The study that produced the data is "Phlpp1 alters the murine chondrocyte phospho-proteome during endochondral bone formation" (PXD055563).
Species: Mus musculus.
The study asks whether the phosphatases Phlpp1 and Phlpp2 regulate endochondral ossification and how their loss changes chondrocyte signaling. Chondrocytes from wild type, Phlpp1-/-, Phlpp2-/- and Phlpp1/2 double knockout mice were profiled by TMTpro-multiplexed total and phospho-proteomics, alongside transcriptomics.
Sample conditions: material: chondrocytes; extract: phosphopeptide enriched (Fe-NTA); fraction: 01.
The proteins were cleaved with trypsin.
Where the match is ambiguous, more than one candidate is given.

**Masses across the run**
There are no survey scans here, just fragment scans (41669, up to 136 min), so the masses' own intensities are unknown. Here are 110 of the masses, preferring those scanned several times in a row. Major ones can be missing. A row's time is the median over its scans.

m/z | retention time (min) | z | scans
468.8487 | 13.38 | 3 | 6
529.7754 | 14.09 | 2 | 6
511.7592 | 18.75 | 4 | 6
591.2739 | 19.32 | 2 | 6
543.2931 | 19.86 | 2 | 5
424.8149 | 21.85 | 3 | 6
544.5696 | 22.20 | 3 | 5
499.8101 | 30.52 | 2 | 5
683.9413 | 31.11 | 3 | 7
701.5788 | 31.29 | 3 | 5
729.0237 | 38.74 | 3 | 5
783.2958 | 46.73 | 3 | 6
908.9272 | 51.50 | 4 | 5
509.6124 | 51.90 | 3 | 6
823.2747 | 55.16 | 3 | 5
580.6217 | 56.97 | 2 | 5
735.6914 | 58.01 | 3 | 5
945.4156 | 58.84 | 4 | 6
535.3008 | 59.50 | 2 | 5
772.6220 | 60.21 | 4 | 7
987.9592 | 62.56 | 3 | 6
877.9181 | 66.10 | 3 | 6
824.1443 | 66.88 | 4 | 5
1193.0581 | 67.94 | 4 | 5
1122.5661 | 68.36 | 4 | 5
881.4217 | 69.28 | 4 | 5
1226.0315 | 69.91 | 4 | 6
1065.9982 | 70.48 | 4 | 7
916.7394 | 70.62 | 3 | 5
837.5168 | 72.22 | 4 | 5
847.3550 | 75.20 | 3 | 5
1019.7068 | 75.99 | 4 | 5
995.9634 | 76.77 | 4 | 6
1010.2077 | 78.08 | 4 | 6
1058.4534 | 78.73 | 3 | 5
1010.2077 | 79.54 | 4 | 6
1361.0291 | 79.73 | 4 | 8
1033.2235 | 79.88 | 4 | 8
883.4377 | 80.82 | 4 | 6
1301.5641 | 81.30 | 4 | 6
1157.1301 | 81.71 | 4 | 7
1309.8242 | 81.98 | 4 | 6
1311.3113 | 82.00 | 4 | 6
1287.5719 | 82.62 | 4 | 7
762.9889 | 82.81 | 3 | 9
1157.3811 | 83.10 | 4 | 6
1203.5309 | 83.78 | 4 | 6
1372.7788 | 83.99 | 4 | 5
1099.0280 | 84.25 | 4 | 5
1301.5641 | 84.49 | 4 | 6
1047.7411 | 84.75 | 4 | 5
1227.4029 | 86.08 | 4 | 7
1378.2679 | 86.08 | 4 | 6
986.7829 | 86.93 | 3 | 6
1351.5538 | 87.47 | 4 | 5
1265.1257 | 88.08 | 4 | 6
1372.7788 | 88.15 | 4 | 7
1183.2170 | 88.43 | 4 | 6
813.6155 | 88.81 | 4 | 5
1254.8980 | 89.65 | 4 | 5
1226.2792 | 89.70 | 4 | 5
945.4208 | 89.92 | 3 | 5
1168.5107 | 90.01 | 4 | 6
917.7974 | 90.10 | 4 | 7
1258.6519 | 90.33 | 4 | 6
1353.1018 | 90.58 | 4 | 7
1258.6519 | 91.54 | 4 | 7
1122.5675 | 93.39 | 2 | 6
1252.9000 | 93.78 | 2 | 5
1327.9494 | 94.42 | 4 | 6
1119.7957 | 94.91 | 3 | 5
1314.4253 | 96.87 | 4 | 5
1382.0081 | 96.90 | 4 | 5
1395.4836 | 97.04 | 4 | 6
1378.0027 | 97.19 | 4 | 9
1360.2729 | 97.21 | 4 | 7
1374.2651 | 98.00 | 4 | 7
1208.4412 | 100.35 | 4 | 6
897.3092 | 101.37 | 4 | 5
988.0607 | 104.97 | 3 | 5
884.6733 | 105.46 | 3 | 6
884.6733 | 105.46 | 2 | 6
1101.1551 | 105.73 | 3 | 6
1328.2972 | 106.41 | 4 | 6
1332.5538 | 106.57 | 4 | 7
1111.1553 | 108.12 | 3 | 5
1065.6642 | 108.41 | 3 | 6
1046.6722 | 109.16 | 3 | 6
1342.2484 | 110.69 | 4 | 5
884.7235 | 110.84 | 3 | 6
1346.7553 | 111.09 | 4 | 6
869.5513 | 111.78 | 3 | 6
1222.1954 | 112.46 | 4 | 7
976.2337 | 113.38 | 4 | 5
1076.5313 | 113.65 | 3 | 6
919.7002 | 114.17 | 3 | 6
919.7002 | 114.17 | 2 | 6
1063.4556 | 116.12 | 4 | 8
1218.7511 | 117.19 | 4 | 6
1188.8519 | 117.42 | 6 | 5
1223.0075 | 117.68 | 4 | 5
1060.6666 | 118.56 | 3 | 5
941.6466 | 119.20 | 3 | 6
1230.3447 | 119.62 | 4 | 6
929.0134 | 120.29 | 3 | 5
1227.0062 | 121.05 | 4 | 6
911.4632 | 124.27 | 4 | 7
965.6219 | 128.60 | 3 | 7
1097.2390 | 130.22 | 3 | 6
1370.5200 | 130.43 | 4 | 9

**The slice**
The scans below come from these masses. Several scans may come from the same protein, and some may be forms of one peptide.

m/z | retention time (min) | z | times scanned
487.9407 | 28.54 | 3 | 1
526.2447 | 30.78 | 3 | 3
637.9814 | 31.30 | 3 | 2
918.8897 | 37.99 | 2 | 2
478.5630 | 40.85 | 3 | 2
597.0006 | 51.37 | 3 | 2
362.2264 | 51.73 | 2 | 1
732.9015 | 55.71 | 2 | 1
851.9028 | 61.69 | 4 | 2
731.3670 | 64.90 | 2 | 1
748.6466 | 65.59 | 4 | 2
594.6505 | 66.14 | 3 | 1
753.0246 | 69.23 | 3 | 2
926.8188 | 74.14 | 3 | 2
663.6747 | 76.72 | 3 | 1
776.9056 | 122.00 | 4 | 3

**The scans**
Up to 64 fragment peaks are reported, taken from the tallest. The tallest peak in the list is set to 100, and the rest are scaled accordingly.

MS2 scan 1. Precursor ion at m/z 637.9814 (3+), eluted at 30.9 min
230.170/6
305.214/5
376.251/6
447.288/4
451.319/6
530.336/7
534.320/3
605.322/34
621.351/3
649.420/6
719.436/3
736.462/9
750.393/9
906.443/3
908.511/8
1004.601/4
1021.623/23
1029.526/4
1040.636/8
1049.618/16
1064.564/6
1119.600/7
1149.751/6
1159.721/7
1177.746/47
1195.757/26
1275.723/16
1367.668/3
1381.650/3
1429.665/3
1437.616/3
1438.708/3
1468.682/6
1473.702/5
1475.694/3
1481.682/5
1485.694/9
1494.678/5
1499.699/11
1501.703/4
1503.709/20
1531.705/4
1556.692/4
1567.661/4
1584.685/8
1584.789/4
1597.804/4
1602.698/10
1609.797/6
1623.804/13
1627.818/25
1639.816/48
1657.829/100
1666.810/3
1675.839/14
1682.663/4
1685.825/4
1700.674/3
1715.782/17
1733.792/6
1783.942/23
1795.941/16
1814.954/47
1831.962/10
Best hit: [TMTpro]-AASSESS[Phospho]GDREK[TMTpro], probability 50% / [TMTpro]-AASSES[Phospho]SGDREK[TMTpro], probability 40%
Peak annotations under the best match:
| m/z | ion |
|---|---|
| 305.214 | whole tag |
| 376.251 | b1 |
| 447.288 | b2 |
| 451.319 | y1 |
| 534.320 | b3 |
| 605.322 | prec-H3PO4+++ |
| 621.351 | b4 |
| 719.436 | y3-NH3 |
| 736.462 | y3 |
| 750.393 | b5 |
| 906.443 | b7-H3PO4 |
| 908.511 | y5 |
| 1064.564 | y7-H3PO4 |
| 1367.668 | y10-H3PO4 |
| 1438.708 | y11-H3PO4 |

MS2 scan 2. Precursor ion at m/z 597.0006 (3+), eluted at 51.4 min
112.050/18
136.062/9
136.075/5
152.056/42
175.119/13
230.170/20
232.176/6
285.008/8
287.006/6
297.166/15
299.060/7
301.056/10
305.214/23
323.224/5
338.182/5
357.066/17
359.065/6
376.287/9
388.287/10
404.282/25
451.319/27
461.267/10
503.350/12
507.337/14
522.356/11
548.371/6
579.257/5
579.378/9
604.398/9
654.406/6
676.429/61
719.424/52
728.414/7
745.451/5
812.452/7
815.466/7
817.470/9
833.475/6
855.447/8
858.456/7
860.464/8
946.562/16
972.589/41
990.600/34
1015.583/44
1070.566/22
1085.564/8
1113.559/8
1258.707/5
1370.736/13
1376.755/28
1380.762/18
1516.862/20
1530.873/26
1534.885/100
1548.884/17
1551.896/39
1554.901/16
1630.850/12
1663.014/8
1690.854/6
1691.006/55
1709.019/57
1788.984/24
Best hit: [TMTpro]-VVT[Phospho]N[Deamidated]ARSPGAK[TMTpro], probability 75%
Peak annotations:
| m/z | ion |
|---|---|
| 305.214 | whole tag |
| 376.287 | a1 |
| 404.282 | b1 |
| 451.319 | y1 |
| 503.350 | b2 |
| 522.356 | y2 |
| 579.378 | y3 |
| 676.429 | y4 |
| 745.451 | y5-H2O |
| 972.589 | y7-H2O |
| 990.600 | y7 |
| 1015.583 | b7-H3PO4 |
| 1085.564 | a7 |
| 1113.559 | b7 |
| 1788.984 | prec |

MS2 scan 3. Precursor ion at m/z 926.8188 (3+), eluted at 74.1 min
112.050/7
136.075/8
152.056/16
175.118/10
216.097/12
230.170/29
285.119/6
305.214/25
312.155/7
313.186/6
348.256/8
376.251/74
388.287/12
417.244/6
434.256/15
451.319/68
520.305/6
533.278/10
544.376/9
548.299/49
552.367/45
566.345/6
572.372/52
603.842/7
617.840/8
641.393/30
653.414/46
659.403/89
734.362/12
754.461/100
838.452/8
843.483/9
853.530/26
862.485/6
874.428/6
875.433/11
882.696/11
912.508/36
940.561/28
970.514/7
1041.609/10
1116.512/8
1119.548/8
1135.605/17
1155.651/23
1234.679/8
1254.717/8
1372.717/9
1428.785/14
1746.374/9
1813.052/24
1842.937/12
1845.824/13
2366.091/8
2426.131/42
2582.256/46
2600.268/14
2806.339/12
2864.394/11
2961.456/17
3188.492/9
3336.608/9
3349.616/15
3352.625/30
Best hit: [TMTpro]-APVSPSS[Phospho]PSGVSSVNTSVTTTK[TMTpro], probability 90%
Peak annotations:
| m/z | ion |
|---|---|
| 216.097 | internal-NT |
| 305.214 | whole tag |
| 348.256 | a1 |
| 376.251 | b1 |
| 451.319 | y1 |
| 544.376 | a3 |
| 552.367 | y2 |
| 572.372 | b3 |
| 641.393 | b4-H2O |
| 653.414 | y3 |
| 659.403 | b4 |
| 754.461 | y4 |
| 843.483 | b6 |
| 853.530 | y5 |
| 912.508 | b7-H3PO4 |
| 940.561 | y6 |
| 1041.609 | y7 |
| 1155.651 | y8 |
| 1254.717 | y9 |
| 1428.785 | y11 |

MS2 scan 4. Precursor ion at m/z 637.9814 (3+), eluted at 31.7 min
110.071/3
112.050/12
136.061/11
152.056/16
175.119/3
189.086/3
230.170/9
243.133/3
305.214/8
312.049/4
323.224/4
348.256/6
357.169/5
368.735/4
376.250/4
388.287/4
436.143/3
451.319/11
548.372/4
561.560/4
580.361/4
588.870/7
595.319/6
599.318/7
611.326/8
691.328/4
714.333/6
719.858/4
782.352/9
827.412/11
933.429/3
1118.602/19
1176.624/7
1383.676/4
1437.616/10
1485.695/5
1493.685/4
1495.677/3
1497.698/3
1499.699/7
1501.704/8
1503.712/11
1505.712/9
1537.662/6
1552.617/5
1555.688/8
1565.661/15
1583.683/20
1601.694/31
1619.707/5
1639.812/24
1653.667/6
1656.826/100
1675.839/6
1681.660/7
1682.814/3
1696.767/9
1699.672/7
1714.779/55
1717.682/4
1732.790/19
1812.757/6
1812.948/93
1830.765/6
Best hit: [TMTpro]-AASS[Phospho]ESSGDREK[TMTpro], probability 30% / [TMTpro]-AAS[Phospho]SESSGDREK[TMTpro], probability 30% / [TMTpro]-AASSES[Phospho]SGDREK[TMTpro], probability 20% / [TMTpro]-AASSESS[Phospho]GDREK[TMTpro], probability 10%
Peak annotations under the best match:
| m/z | ion |
|---|---|
| 305.214 | whole tag |
| 348.256 | a1 |
| 368.735 | y3++ |
| 376.250 | b1 |
| 451.319 | y1 |
| 580.361 | y2 |
| 719.858 | y11-H3PO4++ |

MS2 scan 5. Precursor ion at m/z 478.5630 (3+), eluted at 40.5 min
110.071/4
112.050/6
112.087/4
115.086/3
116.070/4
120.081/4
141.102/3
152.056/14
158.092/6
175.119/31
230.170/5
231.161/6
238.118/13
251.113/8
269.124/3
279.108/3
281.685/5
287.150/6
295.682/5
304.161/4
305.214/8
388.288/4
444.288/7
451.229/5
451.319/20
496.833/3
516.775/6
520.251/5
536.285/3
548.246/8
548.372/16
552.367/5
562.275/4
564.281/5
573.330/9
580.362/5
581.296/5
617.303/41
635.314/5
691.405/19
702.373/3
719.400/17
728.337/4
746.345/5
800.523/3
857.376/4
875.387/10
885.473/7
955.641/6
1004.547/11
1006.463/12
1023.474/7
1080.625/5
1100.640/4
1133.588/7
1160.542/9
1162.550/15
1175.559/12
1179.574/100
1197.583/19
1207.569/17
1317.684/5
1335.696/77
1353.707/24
Best hit: [TMTpro]-REEPS[Phospho]FER, probability 99%
Peak annotations:
| m/z | ion |
|---|---|
| 112.087 | immonium R-NH3 |
| 120.081 | immonium F |
| 158.092 | y1-NH3 |
| 175.119 | y1 |
| 231.161 | b1++ |
| 295.682 | b2++ |
| 304.161 | y2 |
| 305.214 | whole tag |
| 451.229 | y3 |
| 516.775 | b6-H3PO4++ |
| 520.251 | y4-H3PO4 |
| 573.330 | b2-NH3 |
| 581.296 | b7-H3PO4++ |
| 617.303 | y5-H3PO4 |
| 691.405 | a3 |
| 702.373 | b3-NH3 |
| 719.400 | b3 |
| 746.345 | y6-H3PO4 |
| 875.387 | y7-H3PO4 |
| 885.473 | b5-H3PO4 |

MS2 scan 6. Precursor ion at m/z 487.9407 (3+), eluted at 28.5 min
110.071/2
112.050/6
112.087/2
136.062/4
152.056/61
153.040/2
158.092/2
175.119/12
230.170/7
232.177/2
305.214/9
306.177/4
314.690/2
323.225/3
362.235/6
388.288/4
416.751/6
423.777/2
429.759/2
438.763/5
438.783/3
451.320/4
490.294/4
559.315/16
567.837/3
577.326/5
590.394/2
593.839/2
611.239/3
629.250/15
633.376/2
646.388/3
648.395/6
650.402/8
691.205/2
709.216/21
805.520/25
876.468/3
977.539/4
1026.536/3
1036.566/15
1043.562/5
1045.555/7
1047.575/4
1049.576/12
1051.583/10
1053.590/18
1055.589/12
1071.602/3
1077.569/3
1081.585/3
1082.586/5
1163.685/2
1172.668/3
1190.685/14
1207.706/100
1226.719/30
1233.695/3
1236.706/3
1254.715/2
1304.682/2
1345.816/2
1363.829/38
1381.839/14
Best hit: [TMTpro]-GQS[Phospho]PTK[TMTpro]R, probability 90%
Peak annotations:
| m/z | ion |
|---|---|
| 112.087 | immonium R-NH3 |
| 158.092 | y1-NH3 |
| 175.119 | y1 |
| 305.214 | whole tag |
| 362.235 | b1 |
| 490.294 | b2 |
| 559.315 | b3-H3PO4 |
| 590.394 | y2-NH3 |
| 805.520 | y4 |
| 1082.586 | y6-H2O |

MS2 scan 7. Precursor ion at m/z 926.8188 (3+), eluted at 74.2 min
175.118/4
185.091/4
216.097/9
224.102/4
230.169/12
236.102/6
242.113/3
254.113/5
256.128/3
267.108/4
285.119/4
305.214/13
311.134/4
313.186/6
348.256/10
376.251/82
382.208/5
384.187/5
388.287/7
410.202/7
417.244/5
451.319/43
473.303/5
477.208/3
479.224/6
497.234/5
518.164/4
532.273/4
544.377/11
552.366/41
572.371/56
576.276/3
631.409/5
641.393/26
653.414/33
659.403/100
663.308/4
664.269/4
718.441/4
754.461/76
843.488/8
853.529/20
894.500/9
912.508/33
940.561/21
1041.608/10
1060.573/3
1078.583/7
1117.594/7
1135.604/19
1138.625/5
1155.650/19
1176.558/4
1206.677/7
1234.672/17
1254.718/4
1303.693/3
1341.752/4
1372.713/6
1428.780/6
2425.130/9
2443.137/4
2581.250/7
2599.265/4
Same precursor as scan 3 and at about the same time. Recurring here: scan 3's y3, y4, y5, y6, y7, y8, y9 and y11.
Best hit: [TMTpro]-APVSPSS[Phospho]PSGVSSVNTSVTTTK[TMTpro], probability 95%
Peak annotations:
| m/z | ion |
|---|---|
| 185.091 | internal-SP |
| 216.097 | internal-NT |
| 224.102 | internal-PSG-H2O |
| 242.113 | internal-PSG |
| 305.214 | whole tag |
| 348.256 | a1 |
| 376.251 | b1 |
| 451.319 | y1 |
| 473.303 | b2 |
| 544.377 | a3 |
| 552.366 | y2 |
| 572.371 | b3 |
| 631.409 | a4 |
| 641.393 | b4-H2O |
| 653.414 | y3 |
| 659.403 | b4 |
| 754.461 | y4 |
| 843.488 | b6 |
| 853.529 | y5 |
| 912.508 | b7-H3PO4 |
| 940.561 | y6 |
| 1041.608 | y7 |
| 1138.625 | y8-NH3 |
| 1155.650 | y8 |
| 1176.558 | b9-H2O |
| 1254.718 | y9 |
| 1341.752 | y10 |
| 1428.780 | y11 |

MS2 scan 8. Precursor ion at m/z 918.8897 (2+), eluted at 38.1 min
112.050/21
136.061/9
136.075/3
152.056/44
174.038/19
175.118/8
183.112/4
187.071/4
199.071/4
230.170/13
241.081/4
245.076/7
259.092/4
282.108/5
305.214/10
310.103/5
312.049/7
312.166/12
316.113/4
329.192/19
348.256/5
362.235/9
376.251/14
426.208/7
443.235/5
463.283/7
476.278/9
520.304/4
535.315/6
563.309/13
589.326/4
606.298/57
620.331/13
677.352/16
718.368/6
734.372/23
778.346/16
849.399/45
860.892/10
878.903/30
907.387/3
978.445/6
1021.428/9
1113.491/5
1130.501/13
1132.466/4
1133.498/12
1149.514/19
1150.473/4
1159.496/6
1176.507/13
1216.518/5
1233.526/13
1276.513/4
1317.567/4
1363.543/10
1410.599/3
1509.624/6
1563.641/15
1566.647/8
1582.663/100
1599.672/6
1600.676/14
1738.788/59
Best hit: [TMTpro]-ASGS[Phospho]ENEGDYNPGR, probability 99%
Peak annotations:
| m/z | ion |
|---|---|
| 136.075 | immonium Y |
| 175.118 | y1 |
| 305.214 | whole tag |
| 312.166 | y3-NH3 |
| 329.192 | y3 |
| 348.256 | a1 |
| 376.251 | b1 |
| 426.208 | y4-NH3 |
| 443.235 | y4 |
| 463.283 | b2 |
| 520.304 | b3 |
| 589.326 | b4-H3PO4 |
| 606.298 | y5 |
| 718.368 | b5-H3PO4 |
| 778.346 | y7 |
| 907.387 | y8 |
| 1021.428 | y9 |
| 1132.466 | y10-H2O |
| 1133.498 | b9-H3PO4 |
| 1150.473 | y10 |
| 1276.513 | y12-H3PO4 |
| 1363.543 | y13-H3PO4 |
| 1410.599 | b11-H3PO4 |

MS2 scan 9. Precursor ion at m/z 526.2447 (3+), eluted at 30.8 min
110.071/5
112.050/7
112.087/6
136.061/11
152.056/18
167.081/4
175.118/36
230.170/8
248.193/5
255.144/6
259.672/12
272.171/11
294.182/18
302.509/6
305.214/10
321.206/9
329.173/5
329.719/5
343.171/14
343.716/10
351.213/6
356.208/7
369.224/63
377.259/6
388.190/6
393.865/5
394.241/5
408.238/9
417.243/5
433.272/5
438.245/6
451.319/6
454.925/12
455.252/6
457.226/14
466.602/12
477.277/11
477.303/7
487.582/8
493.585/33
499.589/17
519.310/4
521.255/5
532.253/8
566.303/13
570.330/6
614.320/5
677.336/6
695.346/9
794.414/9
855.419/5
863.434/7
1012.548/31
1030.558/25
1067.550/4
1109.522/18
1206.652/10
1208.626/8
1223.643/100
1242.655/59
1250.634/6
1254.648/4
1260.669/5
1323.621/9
Best hit: [TMTpro]-GRS[Phospho]VEQS[Phospho]PPR, probability 99%
Peak annotations:
| m/z | ion |
|---|---|
| 112.087 | immonium R-NH3 |
| 175.118 | y1 |
| 255.144 | y2-NH3 |
| 259.672 | b2++ |
| 272.171 | y2 |
| 294.182 | b3-H3PO4++ |
| 305.214 | whole tag |
| 343.171 | b3++ |
| 343.716 | b4-H3PO4++ |
| 351.213 | y3-H2O |
| 369.224 | y3 |
| 408.238 | b5-H3PO4++ |
| 438.245 | y4-H3PO4 |
| 457.226 | b5++ |
| 493.585 | prec-H3PO4+++ |
| 521.255 | b6++ |
| 566.303 | y5-H3PO4 |
| 695.346 | y6-H3PO4 |
| 794.414 | y7-H3PO4 |

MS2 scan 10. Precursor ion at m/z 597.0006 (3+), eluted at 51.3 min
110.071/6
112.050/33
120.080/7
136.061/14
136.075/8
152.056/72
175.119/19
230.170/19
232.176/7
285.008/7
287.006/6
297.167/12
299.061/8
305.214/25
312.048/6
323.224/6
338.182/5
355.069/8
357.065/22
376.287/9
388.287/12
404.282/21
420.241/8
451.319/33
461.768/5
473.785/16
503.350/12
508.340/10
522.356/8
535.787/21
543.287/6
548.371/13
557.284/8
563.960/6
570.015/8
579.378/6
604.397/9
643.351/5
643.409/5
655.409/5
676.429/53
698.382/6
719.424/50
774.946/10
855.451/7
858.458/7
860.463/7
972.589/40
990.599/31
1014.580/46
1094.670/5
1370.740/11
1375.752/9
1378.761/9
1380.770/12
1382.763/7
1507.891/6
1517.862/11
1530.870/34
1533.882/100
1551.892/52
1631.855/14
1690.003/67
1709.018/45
Best hit: [TMTpro]-VVT[Phospho]N[Deamidated]ARSPGAK[TMTpro], probability 65% / [TMTpro]-VVTNARS[Phospho]PGAK[TMTpro] with an M+1 precursor, probability 5%
Peak annotations under the best match:
| m/z | ion |
|---|---|
| 305.214 | whole tag |
| 376.287 | a1 |
| 404.282 | b1 |
| 451.319 | y1 |
| 503.350 | b2 |
| 522.356 | y2 |
| 557.284 | b7++ |
| 579.378 | y3 |
| 676.429 | y4 |
| 972.589 | y7-H2O |
| 990.599 | y7 |

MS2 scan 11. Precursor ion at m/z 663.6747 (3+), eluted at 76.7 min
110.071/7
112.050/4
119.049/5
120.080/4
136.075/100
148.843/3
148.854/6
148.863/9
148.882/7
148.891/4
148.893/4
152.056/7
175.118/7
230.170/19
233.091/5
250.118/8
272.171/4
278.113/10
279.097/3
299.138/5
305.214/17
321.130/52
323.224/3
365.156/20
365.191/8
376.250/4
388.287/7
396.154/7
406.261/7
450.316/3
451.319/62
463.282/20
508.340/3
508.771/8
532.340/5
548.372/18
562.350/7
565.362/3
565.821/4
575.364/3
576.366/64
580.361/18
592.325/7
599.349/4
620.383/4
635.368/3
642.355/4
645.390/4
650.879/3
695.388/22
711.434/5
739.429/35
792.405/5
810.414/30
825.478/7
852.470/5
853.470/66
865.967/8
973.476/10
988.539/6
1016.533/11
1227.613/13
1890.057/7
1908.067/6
Best hit: [TMTpro]-TGLYNYYDDEK[TMTpro], probability 99%
Peak annotations:
| m/z | ion |
|---|---|
| 136.075 | immonium Y |
| 250.118 | internal-YN-CO |
| 278.113 | internal-YN |
| 279.097 | internal-YD |
| 305.214 | whole tag |
| 406.261 | b1 |
| 451.319 | y1 |
| 463.282 | b2 |
| 548.372 | a3 |
| 562.350 | y2-H2O |
| 576.366 | b3 |
| 580.361 | y2 |
| 695.388 | y3 |
| 711.434 | a4 |
| 739.429 | b4 |
| 792.405 | y4-H2O |
| 810.414 | y4 |
| 825.478 | a5 |
| 853.470 | b5 |
| 973.476 | y5 |
| 988.539 | a6 |
| 1016.533 | b6 |

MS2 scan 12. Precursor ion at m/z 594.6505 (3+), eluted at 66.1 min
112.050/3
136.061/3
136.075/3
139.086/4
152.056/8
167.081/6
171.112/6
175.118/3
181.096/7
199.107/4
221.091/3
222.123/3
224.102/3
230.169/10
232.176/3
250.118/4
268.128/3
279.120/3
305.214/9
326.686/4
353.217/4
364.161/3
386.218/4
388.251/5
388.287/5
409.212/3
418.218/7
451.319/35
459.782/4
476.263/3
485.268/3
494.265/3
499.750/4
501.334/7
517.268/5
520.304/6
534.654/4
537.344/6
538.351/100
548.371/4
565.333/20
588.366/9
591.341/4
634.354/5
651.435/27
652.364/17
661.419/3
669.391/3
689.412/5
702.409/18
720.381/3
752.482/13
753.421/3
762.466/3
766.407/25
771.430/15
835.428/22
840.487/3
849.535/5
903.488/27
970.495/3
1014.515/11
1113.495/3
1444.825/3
Best hit: [TMTpro]-M[Oxidation]LSNS[Phospho]PTISK[TMTpro], probability 99%
Peak annotations:
| m/z | ion |
|---|---|
| 171.112 | internal-PT-CO |
| 181.096 | internal-PT-H2O |
| 199.107 | internal-PT |
| 305.214 | whole tag |
| 451.319 | y1 |
| 459.782 | y6-H3PO4++ |
| 501.334 | b2-CH4SO |
| 538.351 | y2 |
| 565.333 | b2 |
| 588.366 | b3-CH4SO |
| 634.354 | b3-H2O |
| 651.435 | y3 |
| 652.364 | b3 |
| 702.409 | b4-CH4SO |
| 752.482 | y4 |
| 766.407 | b4 |
| 835.428 | b5-H3PO4 |
| 849.535 | y5 |
| 1113.495 | b7-H2O |

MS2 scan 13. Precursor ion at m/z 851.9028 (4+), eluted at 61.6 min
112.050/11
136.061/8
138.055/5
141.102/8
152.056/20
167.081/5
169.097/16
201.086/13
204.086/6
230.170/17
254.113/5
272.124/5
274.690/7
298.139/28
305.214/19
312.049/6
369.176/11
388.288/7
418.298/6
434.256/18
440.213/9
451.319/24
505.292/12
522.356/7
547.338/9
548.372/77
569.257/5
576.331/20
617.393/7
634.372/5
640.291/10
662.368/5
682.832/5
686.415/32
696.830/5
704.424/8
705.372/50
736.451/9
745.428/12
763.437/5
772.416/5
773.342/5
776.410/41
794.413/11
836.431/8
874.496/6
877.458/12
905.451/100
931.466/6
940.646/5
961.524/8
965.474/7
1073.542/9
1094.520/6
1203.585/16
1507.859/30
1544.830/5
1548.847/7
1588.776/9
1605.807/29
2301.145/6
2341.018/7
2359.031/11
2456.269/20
Best hit: [TMTpro]-EAAEAEPAEPSSPAAEAEGASASSTSS[Phospho]PK[TMTpro], probability 80%
Peak annotations:
| m/z | ion |
|---|---|
| 141.102 | internal-PA-CO |
| 169.097 | internal-PA |
| 201.086 | internal-AE |
| 254.113 | internal-AAE-H2O |
| 272.124 | internal-AAE |
| 274.690 | y2++ |
| 298.139 | internal-AEP |
| 305.214 | whole tag |
| 369.176 | internal-AEPA |
| 434.256 | b1 |
| 440.213 | internal-PSSPA |
| 451.319 | y1 |
| 505.292 | b2 |
| 548.372 | y2 |
| 569.257 | internal-PAEPSS |
| 576.331 | b3 |
| 617.393 | y3-H3PO4 |
| 704.424 | y4-H3PO4 |
| 705.372 | b4 |
| 776.410 | b5 |
| 877.458 | a6 |
| 905.451 | b6 |
| 1073.542 | b8 |

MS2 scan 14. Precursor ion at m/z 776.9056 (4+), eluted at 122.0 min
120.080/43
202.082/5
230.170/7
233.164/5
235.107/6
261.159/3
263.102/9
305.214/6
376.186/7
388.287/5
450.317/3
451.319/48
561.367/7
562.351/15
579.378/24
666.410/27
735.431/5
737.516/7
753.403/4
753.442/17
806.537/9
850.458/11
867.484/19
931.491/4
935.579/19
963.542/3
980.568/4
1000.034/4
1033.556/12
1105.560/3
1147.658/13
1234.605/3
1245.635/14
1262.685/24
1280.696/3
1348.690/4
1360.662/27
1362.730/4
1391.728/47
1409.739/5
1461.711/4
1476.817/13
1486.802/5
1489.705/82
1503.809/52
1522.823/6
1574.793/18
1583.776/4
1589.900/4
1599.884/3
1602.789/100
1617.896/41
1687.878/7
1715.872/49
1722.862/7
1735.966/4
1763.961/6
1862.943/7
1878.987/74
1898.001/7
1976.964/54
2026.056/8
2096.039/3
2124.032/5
Best hit: [TMTpro]-K[TMTpro]S[Phospho]EPDDELLFDFLNSSQK[TMTpro], probability 99%
Peak annotations:
| m/z | ion |
|---|---|
| 120.080 | immonium F |
| 202.082 | internal-NS |
| 233.164 | internal-LF-CO |
| 235.107 | internal-FD-CO |
| 261.159 | internal-LF |
| 263.102 | internal-FD |
| 305.214 | whole tag |
| 376.186 | internal-LFD |
| 451.319 | y1 |
| 561.367 | y2-H2O |
| 562.351 | y2-NH3 |
| 579.378 | y2 |
| 666.410 | y3 |
| 735.431 | y4-H2O |
| 737.516 | b1 |
| 753.442 | y4 |
| 806.537 | b2-H3PO4 |
| 850.458 | y5-NH3 |
| 867.484 | y5 |
| 935.579 | b3-H3PO4 |
| 963.542 | y6-NH3 |
| 980.568 | y6 |
| 1033.556 | b3 |
| 1147.658 | b5-H3PO4 |
| 1245.635 | b5 |
| 1262.685 | b6-H3PO4 |
| 1360.662 | b6 |
| 1391.728 | b7-H3PO4 |
| 1461.711 | a7 |
| 1489.705 | b7 |
| 1574.793 | a8 |
| 1602.789 | b8 |
| 1617.896 | b9-H3PO4 |
| 1687.878 | a9 |
| 1715.872 | b9 |
| 1862.943 | b10 |

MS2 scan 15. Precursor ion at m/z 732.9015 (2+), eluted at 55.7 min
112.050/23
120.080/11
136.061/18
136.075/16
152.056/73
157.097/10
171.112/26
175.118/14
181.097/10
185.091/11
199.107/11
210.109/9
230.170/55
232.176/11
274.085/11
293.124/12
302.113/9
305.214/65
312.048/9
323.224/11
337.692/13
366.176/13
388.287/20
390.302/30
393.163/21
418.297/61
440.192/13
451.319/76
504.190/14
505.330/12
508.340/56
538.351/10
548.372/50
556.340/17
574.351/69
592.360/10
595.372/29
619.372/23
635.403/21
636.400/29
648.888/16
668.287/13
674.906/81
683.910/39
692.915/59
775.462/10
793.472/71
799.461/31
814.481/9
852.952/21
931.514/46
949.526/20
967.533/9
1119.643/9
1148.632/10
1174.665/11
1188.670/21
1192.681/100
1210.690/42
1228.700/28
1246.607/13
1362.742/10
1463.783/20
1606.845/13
Best hit: [TMTpro]-ISS[Phospho]PTGSK[TMTpro], probability 98%
Peak annotations:
| m/z | ion |
|---|---|
| 305.214 | whole tag |
| 390.302 | a1 |
| 418.297 | b1 |
| 451.319 | y1 |
| 505.330 | b2 |
| 538.351 | y2 |
| 574.351 | b3-H3PO4 |
| 595.372 | y3 |
| 683.910 | prec-H3PO4++ |
| 775.462 | y5-H2O |
| 793.472 | y5 |
| 949.526 | y7-H3PO4 |

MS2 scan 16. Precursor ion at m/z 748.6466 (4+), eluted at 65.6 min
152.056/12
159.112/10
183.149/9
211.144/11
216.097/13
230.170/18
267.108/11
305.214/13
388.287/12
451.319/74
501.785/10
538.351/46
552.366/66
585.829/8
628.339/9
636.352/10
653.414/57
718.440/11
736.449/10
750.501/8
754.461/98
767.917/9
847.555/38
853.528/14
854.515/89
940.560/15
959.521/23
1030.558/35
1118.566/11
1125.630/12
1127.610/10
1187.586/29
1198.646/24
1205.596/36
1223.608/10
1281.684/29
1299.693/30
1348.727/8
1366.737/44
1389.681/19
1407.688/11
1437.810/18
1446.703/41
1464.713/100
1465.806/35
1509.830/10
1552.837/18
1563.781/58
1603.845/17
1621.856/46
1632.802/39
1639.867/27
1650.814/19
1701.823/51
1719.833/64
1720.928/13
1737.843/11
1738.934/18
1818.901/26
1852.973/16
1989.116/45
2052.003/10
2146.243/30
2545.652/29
Against scan 3, this peptide measures about 213.12 Da heavier. Recurring here: scan 3's y1, y2, y3, y4, y5 and y6.
Best hit: [TMTpro]-GRAPVS[Phospho]PSSPSGVSSVNTSVTTTK[TMTpro], probability 95%
Peak annotations:
| m/z | ion |
|---|---|
| 216.097 | internal-NT |
| 305.214 | whole tag |
| 451.319 | y1 |
| 552.366 | y2 |
| 653.414 | y3 |
| 736.449 | y4-H2O |
| 754.461 | y4 |
| 853.528 | y5 |
| 854.515 | b6-H3PO4 |
| 940.560 | y6 |
| 1118.566 | b8-H2O |
| 1125.630 | b9-H3PO4 |
| 1205.596 | b9-H2O |
| 1223.608 | b9 |
| 1366.737 | b12-H3PO4 |
| 1389.681 | b11-H2O |
| 1407.688 | b11 |
| 1446.703 | b12-H2O |
| 1464.713 | b12 |
| 1465.806 | b13-H3PO4 |
| 1509.830 | y12-H2O |
| 1552.837 | b14-H3PO4 |
| 1563.781 | b13 |
| 1632.802 | b14-H2O |
| 1639.867 | b15-H3PO4 |
| 1650.814 | b14 |
| 1719.833 | b15-H2O |
| 1737.843 | b15 |
| 1738.934 | b16-H3PO4 |
| 1818.901 | b16-H2O |
| 1852.973 | b17-H3PO4 |
| 2052.003 | b18 |

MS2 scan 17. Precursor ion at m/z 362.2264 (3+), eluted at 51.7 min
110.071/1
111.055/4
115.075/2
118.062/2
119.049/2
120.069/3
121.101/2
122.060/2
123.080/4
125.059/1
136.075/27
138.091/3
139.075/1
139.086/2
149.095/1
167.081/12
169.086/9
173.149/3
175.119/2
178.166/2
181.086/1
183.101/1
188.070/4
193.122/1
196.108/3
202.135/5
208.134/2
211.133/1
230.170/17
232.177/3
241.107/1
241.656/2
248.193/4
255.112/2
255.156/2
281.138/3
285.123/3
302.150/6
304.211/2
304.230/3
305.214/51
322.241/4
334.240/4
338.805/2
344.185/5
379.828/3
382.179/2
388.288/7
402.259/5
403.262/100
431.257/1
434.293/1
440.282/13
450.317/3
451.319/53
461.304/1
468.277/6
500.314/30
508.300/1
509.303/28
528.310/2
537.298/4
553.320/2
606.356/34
Best hit: unassigned

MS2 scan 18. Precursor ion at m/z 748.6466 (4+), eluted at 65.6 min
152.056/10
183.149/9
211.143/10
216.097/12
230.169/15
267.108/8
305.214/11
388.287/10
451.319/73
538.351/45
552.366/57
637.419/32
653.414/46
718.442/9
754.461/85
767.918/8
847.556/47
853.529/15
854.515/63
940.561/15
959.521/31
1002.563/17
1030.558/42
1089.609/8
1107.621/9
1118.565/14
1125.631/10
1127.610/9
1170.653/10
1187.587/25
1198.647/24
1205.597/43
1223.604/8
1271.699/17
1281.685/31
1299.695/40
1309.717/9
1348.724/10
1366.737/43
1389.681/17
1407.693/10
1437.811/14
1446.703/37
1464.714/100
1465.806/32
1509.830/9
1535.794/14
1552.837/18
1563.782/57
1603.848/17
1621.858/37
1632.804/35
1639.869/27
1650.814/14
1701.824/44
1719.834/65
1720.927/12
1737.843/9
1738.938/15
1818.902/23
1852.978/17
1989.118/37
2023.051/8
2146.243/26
Same precursor as scan 16 and at about the same time. Shared peaks include that scan's b14, b15, y1, y2, y3, y4, y5 and y6.
Best hit: [TMTpro]-GRAPVS[Phospho]PSSPSGVSSVNTSVTTTK[TMTpro], probability 95%
Peak annotations:
| m/z | ion |
|---|---|
| 216.097 | internal-NT |
| 305.214 | whole tag |
| 451.319 | y1 |
| 552.366 | y2 |
| 653.414 | y3 |
| 754.461 | y4 |
| 853.529 | y5 |
| 854.515 | b6-H3PO4 |
| 940.561 | y6 |
| 1118.565 | b8-H2O |
| 1125.631 | b9-H3PO4 |
| 1205.597 | b9-H2O |
| 1223.604 | b9 |
| 1309.717 | b11-H3PO4 |
| 1366.737 | b12-H3PO4 |
| 1389.681 | b11-H2O |
| 1407.693 | b11 |
| 1446.703 | b12-H2O |
| 1464.714 | b12 |
| 1465.806 | b13-H3PO4 |
| 1509.830 | y12-H2O |
| 1535.794 | a13 |
| 1552.837 | b14-H3PO4 |
| 1563.782 | b13 |
| 1632.804 | b14-H2O |
| 1639.869 | b15-H3PO4 |
| 1650.814 | b14 |
| 1719.834 | b15-H2O |
| 1737.843 | b15 |
| 1738.938 | b16-H3PO4 |
| 1818.902 | b16-H2O |
| 1852.978 | b17-H3PO4 |
| 2023.051 | y18-NH3 |

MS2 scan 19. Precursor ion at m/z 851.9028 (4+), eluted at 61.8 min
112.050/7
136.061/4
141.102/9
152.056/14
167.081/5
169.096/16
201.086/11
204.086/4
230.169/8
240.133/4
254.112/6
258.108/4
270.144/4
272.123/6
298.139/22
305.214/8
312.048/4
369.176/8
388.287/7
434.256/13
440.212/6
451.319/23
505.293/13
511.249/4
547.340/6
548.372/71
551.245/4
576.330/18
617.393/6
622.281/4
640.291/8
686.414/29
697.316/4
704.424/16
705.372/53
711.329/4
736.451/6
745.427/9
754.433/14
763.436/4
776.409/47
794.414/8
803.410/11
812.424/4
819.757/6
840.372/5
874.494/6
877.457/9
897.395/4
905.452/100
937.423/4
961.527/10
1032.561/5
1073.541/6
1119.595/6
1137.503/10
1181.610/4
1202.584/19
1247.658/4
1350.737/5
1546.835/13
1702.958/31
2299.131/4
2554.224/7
Best hit: [TMTpro]-EAAEAEPAEPSSPAAEAEGASASSTSS[Phospho]PK[TMTpro], probability 85%
Peak annotations:
| m/z | ion |
|---|---|
| 141.102 | internal-PA-CO |
| 169.096 | internal-PA |
| 201.086 | internal-AE |
| 240.133 | internal-PAA |
| 254.112 | internal-AAE-H2O |
| 258.108 | internal-AEG |
| 272.123 | internal-AAE |
| 298.139 | internal-AEP |
| 305.214 | whole tag |
| 369.176 | internal-AEPA |
| 434.256 | b1 |
| 440.212 | internal-PSSPA |
| 451.319 | y1 |
| 505.293 | b2 |
| 511.249 | internal-PSSPAA |
| 548.372 | y2 |
| 576.330 | b3 |
| 617.393 | y3-H3PO4 |
| 704.424 | y4-H3PO4 |
| 705.372 | b4 |
| 776.409 | b5 |
| 877.457 | a6 |
| 905.452 | b6 |
| 1073.541 | b8 |
| 1202.584 | b9 |

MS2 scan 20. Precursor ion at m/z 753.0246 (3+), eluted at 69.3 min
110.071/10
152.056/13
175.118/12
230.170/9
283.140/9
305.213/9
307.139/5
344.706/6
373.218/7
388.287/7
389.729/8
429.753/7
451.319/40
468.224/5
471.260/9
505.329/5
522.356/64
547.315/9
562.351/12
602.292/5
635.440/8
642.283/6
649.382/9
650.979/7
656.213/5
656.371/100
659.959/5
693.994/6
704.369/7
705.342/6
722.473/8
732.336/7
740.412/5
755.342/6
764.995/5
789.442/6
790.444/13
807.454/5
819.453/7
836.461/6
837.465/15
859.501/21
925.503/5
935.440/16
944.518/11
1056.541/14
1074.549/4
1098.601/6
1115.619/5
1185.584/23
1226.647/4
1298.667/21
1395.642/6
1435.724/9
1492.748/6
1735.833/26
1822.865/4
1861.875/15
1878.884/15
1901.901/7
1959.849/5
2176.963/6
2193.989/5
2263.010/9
Best hit: [TMTpro]-SIGSAS[Phospho]PGPGQPPLSS[Phospho]PTR, probability 50% / [TMTpro]-SIGSASPGPGQPPLS[Phospho]S[Phospho]PTR, probability 20% / [TMTpro]-SIGSAS[Phospho]PGPGQPPLS[Phospho]SPTR, probability 15%
Peak annotations under the best match:
| m/z | ion |
|---|---|
| 175.118 | y1 |
| 305.213 | whole tag |
| 373.218 | y3 |
| 505.329 | b2 |
| 562.351 | b3 |
| 649.382 | b4 |
| 789.442 | b6-H3PO4 |
| 836.461 | y8-H3PO4 |

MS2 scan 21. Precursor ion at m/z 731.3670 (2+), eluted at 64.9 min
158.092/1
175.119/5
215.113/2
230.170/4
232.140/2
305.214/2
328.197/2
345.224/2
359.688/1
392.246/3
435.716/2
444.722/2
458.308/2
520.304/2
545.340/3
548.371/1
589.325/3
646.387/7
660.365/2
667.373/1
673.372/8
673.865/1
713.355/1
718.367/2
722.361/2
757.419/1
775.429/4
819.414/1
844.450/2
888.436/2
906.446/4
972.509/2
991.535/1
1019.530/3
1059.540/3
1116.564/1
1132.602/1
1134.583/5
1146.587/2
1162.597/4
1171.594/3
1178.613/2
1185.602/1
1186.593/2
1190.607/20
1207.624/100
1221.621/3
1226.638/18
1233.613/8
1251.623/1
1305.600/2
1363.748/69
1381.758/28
Best hit: [TMTpro]-SQS[Phospho]ETSLLGR, probability 99%
Peak annotations:
| m/z | ion |
|---|---|
| 158.092 | y1-NH3 |
| 175.119 | y1 |
| 215.113 | y2-NH3 |
| 232.140 | y2 |
| 305.214 | whole tag |
| 328.197 | y3-NH3 |
| 345.224 | y3 |
| 392.246 | b1 |
| 458.308 | y4 |
| 520.304 | b2 |
| 545.340 | y5 |
| 589.325 | b3-H3PO4 |
| 646.387 | y6 |
| 718.367 | b4-H3PO4 |
| 722.361 | prec-H2O++ |
| 757.419 | y7-H2O |
| 775.429 | y7 |
| 819.414 | b5-H3PO4 |
| 844.450 | y8-H3PO4 |
| 906.446 | b6-H3PO4 |
| 972.509 | y9-H3PO4 |
| 1019.530 | b7-H3PO4 |

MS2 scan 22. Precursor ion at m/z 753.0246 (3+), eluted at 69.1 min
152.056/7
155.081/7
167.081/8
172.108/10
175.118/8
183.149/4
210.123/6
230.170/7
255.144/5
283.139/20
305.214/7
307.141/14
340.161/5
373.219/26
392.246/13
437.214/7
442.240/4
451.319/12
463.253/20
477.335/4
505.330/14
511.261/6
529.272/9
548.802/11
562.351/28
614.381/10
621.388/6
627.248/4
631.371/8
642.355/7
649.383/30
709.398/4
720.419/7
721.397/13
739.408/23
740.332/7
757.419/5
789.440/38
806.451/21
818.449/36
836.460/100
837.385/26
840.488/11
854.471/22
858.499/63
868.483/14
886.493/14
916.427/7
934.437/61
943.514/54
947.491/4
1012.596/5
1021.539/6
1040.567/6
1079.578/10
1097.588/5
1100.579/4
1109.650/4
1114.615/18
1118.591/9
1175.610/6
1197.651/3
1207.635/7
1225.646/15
Best hit: [TMTpro]-SIGSAS[Phospho]PGPGQPPLSS[Phospho]PTR, probability 90% / [TMTpro]-SIGSAS[Phospho]PGPGQPPLS[Phospho]SPTR, probability 5%
Peak annotations under the best match:
| m/z | ion |
|---|---|
| 155.081 | internal-PG |
| 175.118 | y1 |
| 283.139 | internal-PGQ |
| 305.214 | whole tag |
| 340.161 | internal-GPGQ |
| 373.219 | y3 |
| 392.246 | b1 |
| 437.214 | internal-PGPGQ |
| 442.240 | y4-H3PO4 |
| 477.335 | a2 |
| 505.330 | b2 |
| 529.272 | y5-H3PO4 |
| 562.351 | b3 |
| 621.388 | a4 |
| 627.248 | y5 |
| 631.371 | b4-H2O |
| 642.355 | y6-H3PO4 |
| 649.383 | b4 |
| 720.419 | b5 |
| 739.408 | y7-H3PO4 |
| 740.332 | y6 |
| 789.440 | b6-H3PO4 |
| 836.460 | y8-H3PO4 |
| 837.385 | y7 |
| 886.493 | b7-H3PO4 |
| 916.427 | y8-H2O |
| 934.437 | y8 |
| 943.514 | b8-H3PO4 |
| 1021.539 | y10-H3PO4 |
| 1040.567 | b9-H3PO4 |
| 1097.588 | b10-H3PO4 |
| 1118.591 | y11-H3PO4 |
| 1175.610 | y12-H3PO4 |
| 1225.646 | b11-H3PO4 |

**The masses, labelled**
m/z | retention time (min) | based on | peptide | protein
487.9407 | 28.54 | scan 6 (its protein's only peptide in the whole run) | [TMTpro]-GQS[Phospho]PTK[TMTpro]R | Rbbp6 (rests on one peptide)
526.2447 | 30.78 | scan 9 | [TMTpro]-GRS[Phospho]VEQS[Phospho]PPR | Dact3
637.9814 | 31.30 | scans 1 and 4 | [TMTpro]-AASSESS[Phospho]GDREK[TMTpro] (site uncertain) | Sf3b2
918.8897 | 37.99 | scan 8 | [TMTpro]-ASGS[Phospho]ENEGDYNPGR | Top2b
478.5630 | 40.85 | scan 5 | [TMTpro]-REEPS[Phospho]FER | Sltm
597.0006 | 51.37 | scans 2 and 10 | [TMTpro]-VVT[Phospho]N[Deamidated]ARSPGAK[TMTpro] (uncertain) | Sltm, if the peptide is right
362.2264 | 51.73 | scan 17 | unknown | -
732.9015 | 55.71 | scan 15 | [TMTpro]-ISS[Phospho]PTGSK[TMTpro] | Phb2
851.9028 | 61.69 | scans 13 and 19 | [TMTpro]-EAAEAEPAEPSSPAAEAEGASASSTSS[Phospho]PK[TMTpro] | Marcks
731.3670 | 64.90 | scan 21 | [TMTpro]-SQS[Phospho]ETSLLGR | Dact3
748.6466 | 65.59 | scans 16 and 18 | [TMTpro]-GRAPVS[Phospho]PSSPSGVSSVNTSVTTTK[TMTpro] | Golga5
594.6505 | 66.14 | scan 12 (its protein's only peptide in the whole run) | [TMTpro]-M[Oxidation]LSNS[Phospho]PTISK[TMTpro] | Iqce (rests on one peptide)
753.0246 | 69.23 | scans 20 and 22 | [TMTpro]-SIGSAS[Phospho]PGPGQPPLSS[Phospho]PTR (site uncertain) | Zdhhc5
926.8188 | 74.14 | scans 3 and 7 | [TMTpro]-APVSPSS[Phospho]PSGVSSVNTSVTTTK[TMTpro] | Golga5
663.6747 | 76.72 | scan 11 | [TMTpro]-TGLYNYYDDEK[TMTpro] | Serpinh1
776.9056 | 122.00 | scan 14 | [TMTpro]-K[TMTpro]S[Phospho]EPDDELLFDFLNSSQK[TMTpro] | Golga5

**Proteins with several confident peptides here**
- Scans 3, 7, 14, 16 and 18: 3 peptides of Golgin subfamily A member 5 (Golga5, Q9QYE6). These scans cover residues 115-132 and 145-168 of its 729 residues.
- Scans 9 and 21: 2 peptides of Dapper homolog 3 (Dact3, Q0PHV7). These scans cover residues 368-377 and 407-416 of its 610 residues.